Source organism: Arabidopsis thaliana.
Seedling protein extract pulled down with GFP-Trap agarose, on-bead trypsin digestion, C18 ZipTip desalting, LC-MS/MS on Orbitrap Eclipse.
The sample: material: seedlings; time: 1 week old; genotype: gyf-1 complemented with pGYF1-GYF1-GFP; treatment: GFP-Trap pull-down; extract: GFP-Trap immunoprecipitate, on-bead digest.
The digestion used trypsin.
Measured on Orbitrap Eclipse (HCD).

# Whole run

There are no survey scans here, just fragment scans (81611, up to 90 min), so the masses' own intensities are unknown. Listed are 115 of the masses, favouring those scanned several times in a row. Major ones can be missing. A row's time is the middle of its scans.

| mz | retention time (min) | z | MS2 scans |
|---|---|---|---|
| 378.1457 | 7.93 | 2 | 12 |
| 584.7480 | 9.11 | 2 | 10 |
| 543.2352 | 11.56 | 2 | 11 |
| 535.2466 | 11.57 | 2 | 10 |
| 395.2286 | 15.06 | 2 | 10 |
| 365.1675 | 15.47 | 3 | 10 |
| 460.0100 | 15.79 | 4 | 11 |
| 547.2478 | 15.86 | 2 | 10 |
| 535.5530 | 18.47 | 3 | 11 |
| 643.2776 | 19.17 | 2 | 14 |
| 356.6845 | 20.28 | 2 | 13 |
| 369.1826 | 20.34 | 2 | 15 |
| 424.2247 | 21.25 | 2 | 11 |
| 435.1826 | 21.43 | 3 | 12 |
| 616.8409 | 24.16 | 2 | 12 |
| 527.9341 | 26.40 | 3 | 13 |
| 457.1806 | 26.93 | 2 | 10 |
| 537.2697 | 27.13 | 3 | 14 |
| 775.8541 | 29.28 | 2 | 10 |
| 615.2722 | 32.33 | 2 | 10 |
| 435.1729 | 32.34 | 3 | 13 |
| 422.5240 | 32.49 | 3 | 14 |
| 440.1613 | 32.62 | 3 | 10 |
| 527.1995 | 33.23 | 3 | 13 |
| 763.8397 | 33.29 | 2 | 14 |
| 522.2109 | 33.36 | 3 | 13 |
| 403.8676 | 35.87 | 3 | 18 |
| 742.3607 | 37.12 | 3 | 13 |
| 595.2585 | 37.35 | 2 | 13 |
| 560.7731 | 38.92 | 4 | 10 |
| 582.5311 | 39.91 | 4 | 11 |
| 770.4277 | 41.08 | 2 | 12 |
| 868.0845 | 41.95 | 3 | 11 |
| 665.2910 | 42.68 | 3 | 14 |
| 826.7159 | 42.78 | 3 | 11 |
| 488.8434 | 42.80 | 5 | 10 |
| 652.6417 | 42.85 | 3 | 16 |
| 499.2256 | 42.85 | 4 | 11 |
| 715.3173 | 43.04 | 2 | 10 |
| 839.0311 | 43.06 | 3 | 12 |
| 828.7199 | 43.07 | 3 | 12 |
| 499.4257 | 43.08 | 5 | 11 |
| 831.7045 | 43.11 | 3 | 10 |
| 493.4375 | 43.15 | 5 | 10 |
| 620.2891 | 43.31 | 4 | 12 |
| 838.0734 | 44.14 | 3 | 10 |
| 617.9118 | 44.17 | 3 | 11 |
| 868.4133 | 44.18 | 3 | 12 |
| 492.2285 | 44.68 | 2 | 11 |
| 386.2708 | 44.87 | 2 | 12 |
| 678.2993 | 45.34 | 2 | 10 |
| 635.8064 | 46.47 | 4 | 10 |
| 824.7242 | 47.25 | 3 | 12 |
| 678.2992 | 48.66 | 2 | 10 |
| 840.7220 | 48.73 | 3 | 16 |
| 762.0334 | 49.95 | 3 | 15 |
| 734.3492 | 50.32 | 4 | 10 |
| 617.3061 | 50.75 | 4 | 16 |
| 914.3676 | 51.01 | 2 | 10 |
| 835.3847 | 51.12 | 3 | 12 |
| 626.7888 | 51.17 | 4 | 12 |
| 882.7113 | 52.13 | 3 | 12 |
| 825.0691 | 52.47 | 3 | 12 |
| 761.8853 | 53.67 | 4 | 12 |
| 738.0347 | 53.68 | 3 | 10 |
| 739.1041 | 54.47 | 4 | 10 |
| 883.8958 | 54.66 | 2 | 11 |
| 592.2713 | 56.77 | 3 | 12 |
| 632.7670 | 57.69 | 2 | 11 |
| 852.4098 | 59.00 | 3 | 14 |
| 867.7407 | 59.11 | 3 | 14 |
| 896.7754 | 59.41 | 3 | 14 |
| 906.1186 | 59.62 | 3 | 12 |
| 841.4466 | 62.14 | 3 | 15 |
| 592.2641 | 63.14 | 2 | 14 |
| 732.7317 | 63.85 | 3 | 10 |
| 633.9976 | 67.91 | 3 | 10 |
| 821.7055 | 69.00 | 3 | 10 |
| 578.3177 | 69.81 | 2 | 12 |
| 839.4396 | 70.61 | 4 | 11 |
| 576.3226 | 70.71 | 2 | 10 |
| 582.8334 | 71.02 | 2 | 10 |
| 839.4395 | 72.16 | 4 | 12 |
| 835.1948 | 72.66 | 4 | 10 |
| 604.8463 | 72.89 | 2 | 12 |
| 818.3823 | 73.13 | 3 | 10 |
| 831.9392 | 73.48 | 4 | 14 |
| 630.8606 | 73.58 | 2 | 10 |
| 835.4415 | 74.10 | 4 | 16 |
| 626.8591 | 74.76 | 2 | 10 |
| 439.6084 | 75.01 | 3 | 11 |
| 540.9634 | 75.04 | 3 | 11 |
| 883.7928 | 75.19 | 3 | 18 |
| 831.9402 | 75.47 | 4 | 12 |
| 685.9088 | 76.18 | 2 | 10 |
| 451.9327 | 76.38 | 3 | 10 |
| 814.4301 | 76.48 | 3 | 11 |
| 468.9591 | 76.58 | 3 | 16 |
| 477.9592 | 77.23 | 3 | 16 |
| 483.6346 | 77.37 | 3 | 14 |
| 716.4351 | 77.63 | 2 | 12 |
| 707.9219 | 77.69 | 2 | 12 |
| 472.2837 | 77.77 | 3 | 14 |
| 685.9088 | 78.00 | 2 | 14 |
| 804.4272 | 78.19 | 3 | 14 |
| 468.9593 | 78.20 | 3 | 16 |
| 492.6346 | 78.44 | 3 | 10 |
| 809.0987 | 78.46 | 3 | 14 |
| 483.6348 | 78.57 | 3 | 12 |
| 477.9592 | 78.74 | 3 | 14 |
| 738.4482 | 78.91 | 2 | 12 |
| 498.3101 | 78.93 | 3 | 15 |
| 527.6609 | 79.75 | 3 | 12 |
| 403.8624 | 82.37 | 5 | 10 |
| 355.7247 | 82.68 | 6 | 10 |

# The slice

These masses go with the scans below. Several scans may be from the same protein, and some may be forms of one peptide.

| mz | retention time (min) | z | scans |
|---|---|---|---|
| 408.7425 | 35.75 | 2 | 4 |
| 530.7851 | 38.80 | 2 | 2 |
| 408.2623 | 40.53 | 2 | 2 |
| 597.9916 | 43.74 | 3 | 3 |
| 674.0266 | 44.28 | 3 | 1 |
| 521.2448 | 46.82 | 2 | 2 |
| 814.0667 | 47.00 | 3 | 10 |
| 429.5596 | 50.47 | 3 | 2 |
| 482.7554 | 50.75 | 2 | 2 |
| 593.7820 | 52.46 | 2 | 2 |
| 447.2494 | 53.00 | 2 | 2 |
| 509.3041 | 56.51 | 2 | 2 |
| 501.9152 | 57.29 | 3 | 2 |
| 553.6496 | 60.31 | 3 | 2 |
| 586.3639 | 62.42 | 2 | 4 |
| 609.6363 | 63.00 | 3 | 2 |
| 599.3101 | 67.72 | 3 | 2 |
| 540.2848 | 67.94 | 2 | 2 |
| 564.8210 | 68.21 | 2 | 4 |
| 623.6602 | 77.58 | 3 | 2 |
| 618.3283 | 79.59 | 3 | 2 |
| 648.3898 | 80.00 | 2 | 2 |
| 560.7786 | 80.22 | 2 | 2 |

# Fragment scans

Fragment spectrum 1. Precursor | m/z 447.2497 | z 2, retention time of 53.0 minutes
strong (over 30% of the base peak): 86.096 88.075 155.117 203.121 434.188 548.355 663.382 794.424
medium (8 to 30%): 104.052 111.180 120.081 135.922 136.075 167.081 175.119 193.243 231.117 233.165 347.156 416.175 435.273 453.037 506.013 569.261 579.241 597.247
Labelled peaks:
mz,ion
175.12,y1
435.27,y3
548.36,y4
663.38,y5
794.42,y6
231.12,b2
203.12,a2
86.10,imm. L/I
104.05,imm. M
120.08,imm. F
Candidates, best first:
1) VMDIFIR | near certain

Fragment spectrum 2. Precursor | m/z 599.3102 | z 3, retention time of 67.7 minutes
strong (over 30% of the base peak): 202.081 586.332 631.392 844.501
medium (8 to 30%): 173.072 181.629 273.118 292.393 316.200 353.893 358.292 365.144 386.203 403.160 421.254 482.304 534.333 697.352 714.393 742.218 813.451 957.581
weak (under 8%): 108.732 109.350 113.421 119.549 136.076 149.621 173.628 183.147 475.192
Labelled peaks:
mz,ion
421.25,y3
534.33,y4
631.39,y5
316.20,y5++
844.50,y7
957.58,y8
202.08,b2
365.14,b3
136.08,imm. Y
Candidates, best first:
1) SNYMSAGQINVPIVFR | very likely

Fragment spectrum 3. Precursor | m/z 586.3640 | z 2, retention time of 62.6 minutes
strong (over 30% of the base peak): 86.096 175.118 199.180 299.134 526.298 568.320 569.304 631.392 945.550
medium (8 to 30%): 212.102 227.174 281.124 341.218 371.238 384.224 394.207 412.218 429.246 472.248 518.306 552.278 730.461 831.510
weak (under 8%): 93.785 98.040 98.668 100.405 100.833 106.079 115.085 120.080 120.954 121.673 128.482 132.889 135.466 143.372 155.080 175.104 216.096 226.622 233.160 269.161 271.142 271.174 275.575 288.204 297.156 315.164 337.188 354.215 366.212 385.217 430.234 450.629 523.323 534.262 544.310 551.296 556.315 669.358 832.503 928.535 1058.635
Labelled peaks:
mz,ion
175.12,y1
371.24,y3
518.31,y4
631.39,y5
730.46,y6
831.51,y7
945.55,y8
1058.64,y9
227.17,b2
341.22,b3
354.22,y3-NH3
928.54,y8-NH3
523.32,b5-H2O
199.18,a2
216.10,internal NT
297.16,internal NTV-H2O
315.16,internal NTV
86.10,imm. L/I
120.08,imm. F
Candidates, best first:
1) ILNTVLFPVR | near certain

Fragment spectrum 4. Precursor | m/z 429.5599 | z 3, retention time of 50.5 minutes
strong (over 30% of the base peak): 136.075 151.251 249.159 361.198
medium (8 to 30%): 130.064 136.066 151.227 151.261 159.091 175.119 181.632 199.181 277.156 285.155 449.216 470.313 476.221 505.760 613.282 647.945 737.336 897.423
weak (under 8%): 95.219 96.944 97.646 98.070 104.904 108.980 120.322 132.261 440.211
Labelled peaks:
mz,ion
175.12,y1
361.20,y2
476.22,y3
613.28,y4
897.42,y7
449.22,y7++
505.76,y8++
277.16,b2
440.21,y7-H2O++
249.16,a2
285.16,internal LGN
136.08,imm. Y
159.09,imm. W
Candidates, best first:
1) YLLGNLHDWR | near certain

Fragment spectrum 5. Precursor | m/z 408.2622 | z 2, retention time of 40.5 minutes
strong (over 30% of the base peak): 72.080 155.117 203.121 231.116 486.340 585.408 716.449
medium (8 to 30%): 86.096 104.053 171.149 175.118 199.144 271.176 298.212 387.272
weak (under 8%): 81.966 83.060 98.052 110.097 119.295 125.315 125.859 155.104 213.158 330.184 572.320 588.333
Labelled peaks:
mz,ion
175.12,y1
387.27,y3
486.34,y4
585.41,y5
716.45,y6
231.12,b2
330.18,b3
271.18,y2-NH3
203.12,a2
171.15,internal VV-CO
199.14,internal VV
213.16,internal VI
298.21,internal VVV
72.08,imm. V
86.10,imm. L/I
104.05,imm. M
Candidates, best first:
1) VMVVVIR | near certain

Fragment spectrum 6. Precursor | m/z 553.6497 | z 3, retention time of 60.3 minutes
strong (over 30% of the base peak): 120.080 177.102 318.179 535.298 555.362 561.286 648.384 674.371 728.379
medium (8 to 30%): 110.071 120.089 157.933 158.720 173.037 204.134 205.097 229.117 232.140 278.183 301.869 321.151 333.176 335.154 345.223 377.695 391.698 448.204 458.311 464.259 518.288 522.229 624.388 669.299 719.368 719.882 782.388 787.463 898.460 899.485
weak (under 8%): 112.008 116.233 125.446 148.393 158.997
Labelled peaks:
mz,ion
232.14,y2
345.22,y3
458.31,y4
555.36,y5
278.18,y5++
898.46,y8
464.26,b4
535.30,b5
648.38,b6
110.07,imm. H
Candidates, best first:
1) HLNVAIIDNNPLLGR | near certain
Probably co-isolated: GFPGTHEFLLLDEGK, charge 3, m/z 553.95; its peaks: y2 204.13, b2 205.10, y3 333.18, y4 448.20, y5 561.29, y6 674.37

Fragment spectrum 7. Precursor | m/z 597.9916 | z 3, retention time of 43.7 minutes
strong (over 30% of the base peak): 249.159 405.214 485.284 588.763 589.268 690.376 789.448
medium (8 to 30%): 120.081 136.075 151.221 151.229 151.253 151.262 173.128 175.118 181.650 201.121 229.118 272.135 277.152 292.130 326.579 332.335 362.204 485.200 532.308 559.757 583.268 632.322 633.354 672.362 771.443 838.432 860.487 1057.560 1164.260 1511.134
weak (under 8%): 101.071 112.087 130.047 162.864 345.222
Labelled peaks:
mz,ion
362.20,y3
532.31,y5
633.35,y6
690.38,y7
789.45,y8
860.49,y9
277.15,b2
405.21,b3
672.36,y7-H2O
771.44,y8-H2O
1057.56,y12-H2O
249.16,a2
292.13,internal YQ
101.07,imm. Q
136.08,imm. Y
Candidates, best first:
1) LYQLAQGGTAVGTGLNTK | toss-up
2) IYQLAQGGTAVGTGLNTK | long shot
I/L variants: identical fragment masses.

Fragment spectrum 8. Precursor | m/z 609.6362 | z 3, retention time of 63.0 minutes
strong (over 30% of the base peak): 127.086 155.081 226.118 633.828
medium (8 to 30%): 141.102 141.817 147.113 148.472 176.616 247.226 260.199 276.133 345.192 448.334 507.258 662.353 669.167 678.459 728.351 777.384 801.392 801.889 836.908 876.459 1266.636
Labelled peaks:
mz,ion
147.11,y1
260.20,y2
662.35,y6
777.38,y7
876.46,y8
507.26,y9++
1266.64,y12
633.83,y12++
801.39,y15++
836.91,y16++
155.08,b2
226.12,b3
127.09,a2
276.13,internal AFG
801.89,y15++ iso1
Candidates, best first:
1) GPAFGMPGVHVDGMDVLK | near certain

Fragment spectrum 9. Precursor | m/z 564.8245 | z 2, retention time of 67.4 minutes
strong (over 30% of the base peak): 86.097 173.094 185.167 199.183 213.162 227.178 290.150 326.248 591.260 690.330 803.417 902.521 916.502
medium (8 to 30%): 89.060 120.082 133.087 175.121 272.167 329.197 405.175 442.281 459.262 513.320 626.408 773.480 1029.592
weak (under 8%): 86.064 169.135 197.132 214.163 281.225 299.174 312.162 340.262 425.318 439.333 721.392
Labelled peaks:
mz,ion
175.12,y1
290.15,y2
405.18,y3
591.26,y4
690.33,y5
803.42,y6
916.50,y7
1029.59,y8
213.16,b2
326.25,b3
439.33,b4
185.17,a2
199.18,internal LL-CO
227.18,internal LL
340.26,internal LLL
86.10,imm. L/I
Candidates, best first:
1) VLLLVWDDR | likely
2) VILLVWDDR | long shot
I/L variants: identical fragment masses.

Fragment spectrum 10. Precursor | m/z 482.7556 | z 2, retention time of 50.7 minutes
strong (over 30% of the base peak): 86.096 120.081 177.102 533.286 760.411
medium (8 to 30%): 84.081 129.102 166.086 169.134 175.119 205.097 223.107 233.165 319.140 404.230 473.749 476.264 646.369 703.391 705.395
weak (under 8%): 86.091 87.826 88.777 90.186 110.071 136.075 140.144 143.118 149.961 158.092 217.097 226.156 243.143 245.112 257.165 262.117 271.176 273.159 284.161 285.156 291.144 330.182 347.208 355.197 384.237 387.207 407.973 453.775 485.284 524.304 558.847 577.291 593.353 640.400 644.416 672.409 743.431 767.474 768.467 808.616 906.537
Labelled peaks:
mz,ion
175.12,y1
476.26,y4
533.29,y5
646.37,y6
703.39,y7
760.41,y8
205.10,b2
262.12,b3
319.14,b4
158.09,y1-NH3
271.18,y2-NH3
177.10,a2
291.14,a4
473.75,precursor-H2O++
285.16,internal GGIG
86.10,imm. L/I
120.08,imm. F
Candidates, best first:
1) GFGGIGGMLR | near certain

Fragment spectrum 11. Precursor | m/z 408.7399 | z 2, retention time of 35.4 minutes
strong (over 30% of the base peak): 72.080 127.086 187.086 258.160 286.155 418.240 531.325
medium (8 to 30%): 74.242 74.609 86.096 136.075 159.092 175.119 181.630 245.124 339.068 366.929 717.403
Labelled peaks:
mz,ion
175.12,y1
418.24,y4
531.33,y5
717.40,y6
286.16,b2
245.12,y2-NH3
258.16,a2
72.08,imm. V
86.10,imm. L/I
159.09,imm. W
Candidates, best first:
1) VWIGVSR | near certain

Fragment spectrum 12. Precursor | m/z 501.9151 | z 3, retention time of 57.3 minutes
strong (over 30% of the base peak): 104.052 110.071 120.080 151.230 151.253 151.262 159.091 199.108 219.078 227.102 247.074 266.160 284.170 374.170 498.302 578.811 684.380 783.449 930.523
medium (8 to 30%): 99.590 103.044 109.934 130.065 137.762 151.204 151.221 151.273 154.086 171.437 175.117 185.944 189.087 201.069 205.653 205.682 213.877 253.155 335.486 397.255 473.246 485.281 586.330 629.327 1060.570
Labelled peaks:
mz,ion
284.17,y2
397.26,y3
498.30,y4
684.38,y5
783.45,y6
930.52,y7
578.81,y9++
629.33,y10++
247.07,b2
266.16,y2-H2O
219.08,a2
199.11,internal TP
227.10,internal PE
374.17,internal PEF
104.05,imm. M
110.07,imm. H
120.08,imm. F
159.09,imm. W
Candidates, best first:
1) MDTPEFVWTIHK | near certain

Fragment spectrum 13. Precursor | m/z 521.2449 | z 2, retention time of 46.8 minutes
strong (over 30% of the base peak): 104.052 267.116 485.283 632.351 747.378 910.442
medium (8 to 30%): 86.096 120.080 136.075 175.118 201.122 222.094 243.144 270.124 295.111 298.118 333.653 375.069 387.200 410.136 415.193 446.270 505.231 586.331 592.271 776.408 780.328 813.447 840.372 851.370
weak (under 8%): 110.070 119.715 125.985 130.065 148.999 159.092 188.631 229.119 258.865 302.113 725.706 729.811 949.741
Labelled peaks:
mz,ion
175.12,y1
446.27,y4
632.35,y5
747.38,y6
910.44,y7
295.11,b2
410.14,b3
267.12,a2
201.12,internal SL
302.11,internal DW
387.20,internal WSL
86.10,imm. L/I
104.05,imm. M
136.08,imm. Y
159.09,imm. W
Candidates, best first:
1) MYDWSLAR | near certain

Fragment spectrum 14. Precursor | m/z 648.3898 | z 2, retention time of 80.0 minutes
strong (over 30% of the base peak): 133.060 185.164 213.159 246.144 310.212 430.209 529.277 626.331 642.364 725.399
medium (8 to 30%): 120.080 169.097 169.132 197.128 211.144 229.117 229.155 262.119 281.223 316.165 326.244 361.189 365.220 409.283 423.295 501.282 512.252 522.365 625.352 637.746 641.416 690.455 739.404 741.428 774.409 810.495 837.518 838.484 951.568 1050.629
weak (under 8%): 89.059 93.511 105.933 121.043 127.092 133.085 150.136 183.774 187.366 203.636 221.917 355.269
Labelled peaks:
mz,ion
133.06,y1
246.14,y2
774.41,y7
213.16,b2
326.24,b3
423.30,b4
522.37,b5
690.46,b7
837.52,b8
951.57,b9
1050.63,b10
229.12,y2-NH3
185.16,a2
169.10,internal PA
169.13,internal PV-CO
197.13,internal PV
211.14,internal LP
262.12,internal FN
310.21,internal VLP
316.17,internal PAF
430.21,internal PAFN
529.28,internal PAFNV
626.33,internal PVPAFN
120.08,imm. F
Candidates, best first:
1) IVLPVPAFNVIN | near certain

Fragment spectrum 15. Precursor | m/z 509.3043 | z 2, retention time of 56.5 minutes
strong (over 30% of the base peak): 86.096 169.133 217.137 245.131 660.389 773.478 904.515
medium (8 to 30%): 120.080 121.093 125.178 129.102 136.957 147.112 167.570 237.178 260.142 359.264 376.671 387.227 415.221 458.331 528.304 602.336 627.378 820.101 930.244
Labelled peaks:
mz,ion
147.11,y1
359.26,y3
458.33,y4
660.39,y6
773.48,y7
904.52,y8
245.13,b2
129.10,y1-H2O
217.14,a2
86.10,imm. L/I
Candidates, best first:
1) IMLSDVLVK | near certain

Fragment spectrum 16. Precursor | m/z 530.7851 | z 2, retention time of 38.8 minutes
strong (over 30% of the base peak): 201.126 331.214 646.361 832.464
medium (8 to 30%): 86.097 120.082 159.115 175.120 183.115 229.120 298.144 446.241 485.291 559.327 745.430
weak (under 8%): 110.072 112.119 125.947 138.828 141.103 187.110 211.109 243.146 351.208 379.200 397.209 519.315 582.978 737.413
Labelled peaks:
mz,ion
175.12,y1
331.21,y3
446.24,y4
559.33,y5
646.36,y6
745.43,y7
832.46,y8
229.12,b2
211.11,b2-H2O
298.14,b3-H2O
397.21,b4-H2O
201.13,a2
159.12,internal VS-CO
187.11,internal VS
86.10,imm. L/I
Candidates, best first:
1) EVSVSLDGVR | near certain

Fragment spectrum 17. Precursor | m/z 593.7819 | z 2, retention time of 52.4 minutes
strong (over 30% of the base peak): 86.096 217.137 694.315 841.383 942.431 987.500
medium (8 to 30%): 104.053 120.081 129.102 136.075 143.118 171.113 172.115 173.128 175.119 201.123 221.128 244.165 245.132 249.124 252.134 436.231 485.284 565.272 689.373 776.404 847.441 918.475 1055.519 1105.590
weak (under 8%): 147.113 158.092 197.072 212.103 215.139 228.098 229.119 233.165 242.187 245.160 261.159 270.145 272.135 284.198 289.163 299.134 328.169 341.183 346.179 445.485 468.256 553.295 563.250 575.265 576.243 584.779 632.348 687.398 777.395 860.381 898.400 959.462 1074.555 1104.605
Labelled peaks:
mz,ion
175.12,y1
289.16,y2
436.23,y3
565.27,y4
694.32,y5
841.38,y6
942.43,y7
1055.52,y8
245.13,b2
346.18,b3
898.40,b7
158.09,y1-NH3
272.14,y2-NH3
328.17,b3-H2O
217.14,a2
584.78,precursor-H2O++
215.14,internal IT
221.13,internal TF-CO
249.12,internal TF
86.10,imm. L/I
104.05,imm. M
120.08,imm. F
Candidates, best first:
1) MITFEEFNR | near certain

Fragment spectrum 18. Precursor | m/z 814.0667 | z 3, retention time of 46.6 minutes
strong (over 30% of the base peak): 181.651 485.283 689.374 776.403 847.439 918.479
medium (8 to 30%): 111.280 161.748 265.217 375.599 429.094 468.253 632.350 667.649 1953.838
Labelled peaks: nothing assigned
Candidates, best first: unknown

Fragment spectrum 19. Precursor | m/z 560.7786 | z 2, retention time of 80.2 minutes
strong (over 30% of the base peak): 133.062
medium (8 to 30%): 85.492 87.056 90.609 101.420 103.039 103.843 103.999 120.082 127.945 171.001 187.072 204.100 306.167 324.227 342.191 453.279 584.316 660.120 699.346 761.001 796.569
Labelled peaks:
mz,ion
133.06,y1
204.10,y2
342.19,b3
584.32,b5
187.07,y2-NH3
324.23,internal PLL
87.06,imm. N
120.08,imm. F
Candidates, best first:
1) MPLLEWFAN | near certain

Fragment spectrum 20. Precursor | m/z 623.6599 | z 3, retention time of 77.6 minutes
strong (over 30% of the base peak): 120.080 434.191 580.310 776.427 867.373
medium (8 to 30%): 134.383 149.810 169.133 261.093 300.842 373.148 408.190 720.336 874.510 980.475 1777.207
Labelled peaks:
mz,ion
580.31,y6
776.43,y8
720.34,b6
867.37,b7
120.08,imm. F
Candidates, best first:
1) LAMQEFM[Oxidation]ILPVGAASFK | likely
2) LAM[Oxidation]QEFMILPVGAASFK | long shot
The doubt is over which residue is modified.

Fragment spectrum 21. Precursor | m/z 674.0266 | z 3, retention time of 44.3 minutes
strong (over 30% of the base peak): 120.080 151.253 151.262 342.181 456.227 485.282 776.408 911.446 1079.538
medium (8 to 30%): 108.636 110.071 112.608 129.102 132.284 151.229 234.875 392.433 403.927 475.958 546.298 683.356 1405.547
Labelled peaks:
mz,ion
546.30,y5
683.36,y6
342.18,y6++
911.45,y8
456.23,y8++
1079.54,y10
110.07,imm. H
Candidates, best first:
1) KPLSISDLSPAPMHGSNLR | toss-up

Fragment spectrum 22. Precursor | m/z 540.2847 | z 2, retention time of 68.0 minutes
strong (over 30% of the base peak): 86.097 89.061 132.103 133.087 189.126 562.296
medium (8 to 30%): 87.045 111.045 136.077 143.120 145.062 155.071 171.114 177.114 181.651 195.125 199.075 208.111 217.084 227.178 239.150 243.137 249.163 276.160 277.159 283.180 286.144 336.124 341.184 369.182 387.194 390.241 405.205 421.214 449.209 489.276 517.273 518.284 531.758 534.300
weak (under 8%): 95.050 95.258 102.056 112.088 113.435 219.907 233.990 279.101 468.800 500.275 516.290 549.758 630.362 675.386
Labelled peaks:
mz,ion
132.10,y1
189.13,y2
276.16,y3
405.21,y4
518.28,y5
171.11,b2
286.14,b3
449.21,b4
562.30,b5
675.39,b6
387.19,y4-H2O
500.28,y5-H2O
143.12,a2
421.21,a4
534.30,a5
145.06,internal SG
199.08,internal ES-H2O
217.08,internal ES
227.18,internal LI
243.14,internal IE
249.16,internal YL-CO
277.16,internal YL
279.10,internal DY
336.12,internal GDY
390.24,internal YLI
86.10,imm. L/I
102.06,imm. E
136.08,imm. Y
Candidates, best first:
1) LGDYLIESGL | near certain

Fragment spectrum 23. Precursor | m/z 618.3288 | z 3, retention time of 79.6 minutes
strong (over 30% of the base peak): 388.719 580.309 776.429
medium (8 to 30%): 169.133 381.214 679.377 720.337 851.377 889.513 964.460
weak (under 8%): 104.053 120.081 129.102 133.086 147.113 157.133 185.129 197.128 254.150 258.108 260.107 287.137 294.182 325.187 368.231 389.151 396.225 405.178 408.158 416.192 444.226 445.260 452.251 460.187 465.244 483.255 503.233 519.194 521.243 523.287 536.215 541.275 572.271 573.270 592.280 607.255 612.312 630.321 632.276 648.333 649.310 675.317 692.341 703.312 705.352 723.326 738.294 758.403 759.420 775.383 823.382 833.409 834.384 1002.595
Labelled peaks:
mz,ion
147.11,y1
294.18,y2
381.21,y3
452.25,y4
523.29,y5
580.31,y6
679.38,y7
776.43,y8
388.72,y8++
889.51,y9
445.26,y9++
1002.60,y10
185.13,b2
444.23,b4
573.27,b5
720.34,b6
851.38,b7
964.46,b8
129.10,y1-H2O
703.31,b6-NH3
157.13,a2
692.34,a6
823.38,a7
169.13,internal PV-CO
197.13,internal PV
254.15,internal PVG
258.11,internal QE
260.11,internal MQ
287.14,internal GAAS
325.19,internal PVGA
389.15,internal MQE
396.23,internal PVGAA
405.18,internal QEF
408.16,internal EFM
460.19,internal AMQE
483.26,internal PVGAAS
521.24,internal EFMI
536.22,internal MQEF
104.05,imm. M
120.08,imm. F
Candidates, best first:
1) LAMQEFMILPVGAASFK | near certain

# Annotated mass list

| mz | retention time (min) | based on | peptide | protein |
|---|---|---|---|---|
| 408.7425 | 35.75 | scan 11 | VWIGVSR | OVA2 |
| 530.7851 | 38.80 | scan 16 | EVSVSLDGVR | N-acetyltransferase domain-containing protein (A0A178UG73) |
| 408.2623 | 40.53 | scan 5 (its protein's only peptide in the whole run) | VMVVVIR | Impact N-terminal domain-containing protein (Q8LDU2) (rests on one peptide) |
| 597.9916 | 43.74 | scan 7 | LYQLAQGGTAVGTGLNTK (I or L uncertain) | FUM1 (or a close relative) |
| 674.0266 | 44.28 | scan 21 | KPLSISDLSPAPMHGSNLR (uncertain) | ADT3, if the peptide is right |
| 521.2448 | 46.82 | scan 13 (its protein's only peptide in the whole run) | MYDWSLAR | ndhU (rests on one peptide) |
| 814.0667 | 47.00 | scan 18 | not assigned | - |
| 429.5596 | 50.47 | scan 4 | YLLGNLHDWR | OVA2 |
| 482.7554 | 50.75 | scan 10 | GFGGIGGMLR | ERF1-2 |
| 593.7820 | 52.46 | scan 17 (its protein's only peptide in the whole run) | MITFEEFNR | Carboxyvinyl-carboxyphosphonate phosphorylmutase, chloroplastic (A0A5S9VFC2) (rests on one peptide) |
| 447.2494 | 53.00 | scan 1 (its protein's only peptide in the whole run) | VMDIFIR | ERDJ2B (rests on one peptide) |
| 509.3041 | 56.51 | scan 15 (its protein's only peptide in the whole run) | IMLSDVLVK | ADS3 (rests on one peptide) |
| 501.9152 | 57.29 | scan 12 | MDTPEFVWTIHK | GRH1 |
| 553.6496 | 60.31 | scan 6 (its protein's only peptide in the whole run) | HLNVAIIDNNPLLGR | COQ6 (rests on one peptide) |
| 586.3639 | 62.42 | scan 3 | ILNTVLFPVR | N-acetyltransferase domain-containing protein (A0A178UG73) |
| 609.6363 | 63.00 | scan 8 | GPAFGMPGVHVDGMDVLK | Pyruvate dehydrogenase E1 component subunit alpha (A0A7G2DRX4) |
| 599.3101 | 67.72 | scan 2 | SNYMSAGQINVPIVFR | PDH2 |
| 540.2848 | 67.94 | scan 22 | LGDYLIESGL | PRF2 |
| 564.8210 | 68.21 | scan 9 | VLLLVWDDR (I or L uncertain) | PLDALPHA1 (or a close relative) |
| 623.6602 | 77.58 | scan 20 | LAMQEFM[Oxidation]ILPVGAASFK (site uncertain) | ENO2 |
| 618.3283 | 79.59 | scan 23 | LAMQEFMILPVGAASFK | ENO2 |
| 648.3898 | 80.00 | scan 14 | IVLPVPAFNVIN | ENO2 |
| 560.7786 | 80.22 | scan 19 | MPLLEWFAN | ERF1-2 (or a close relative) |

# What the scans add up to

- Scans 3 and 16: 2 peptides of N-acetyltransferase domain-containing protein (AXX17_At5g11070, A0A178UG73). These scans cover residues 6-15 and 24-33 of its 164 residues.
- Scans 4 and 11: 2 peptides of Isoleucine--tRNA ligase, chloroplastic/mitochondrial (OVA2, Q8RXK8). These scans cover residues 791-800 and 1038-1044 of its 1093 residues.
- Scans 10 and 19: 2 peptides of Eukaryotic peptide chain release factor subunit 1-2 (ERF1-2, Q9LPV8). These scans cover residues 371-379 and 404-413 of its 434 residues. 1 of the peptides could also come from a close relative.
- Scans 14, 20 and 23: 2 peptides of Bifunctional enolase 2/transcriptional activator (ENO2, P25696). These scans cover residues 148-159 and 168-184 of its 444 residues.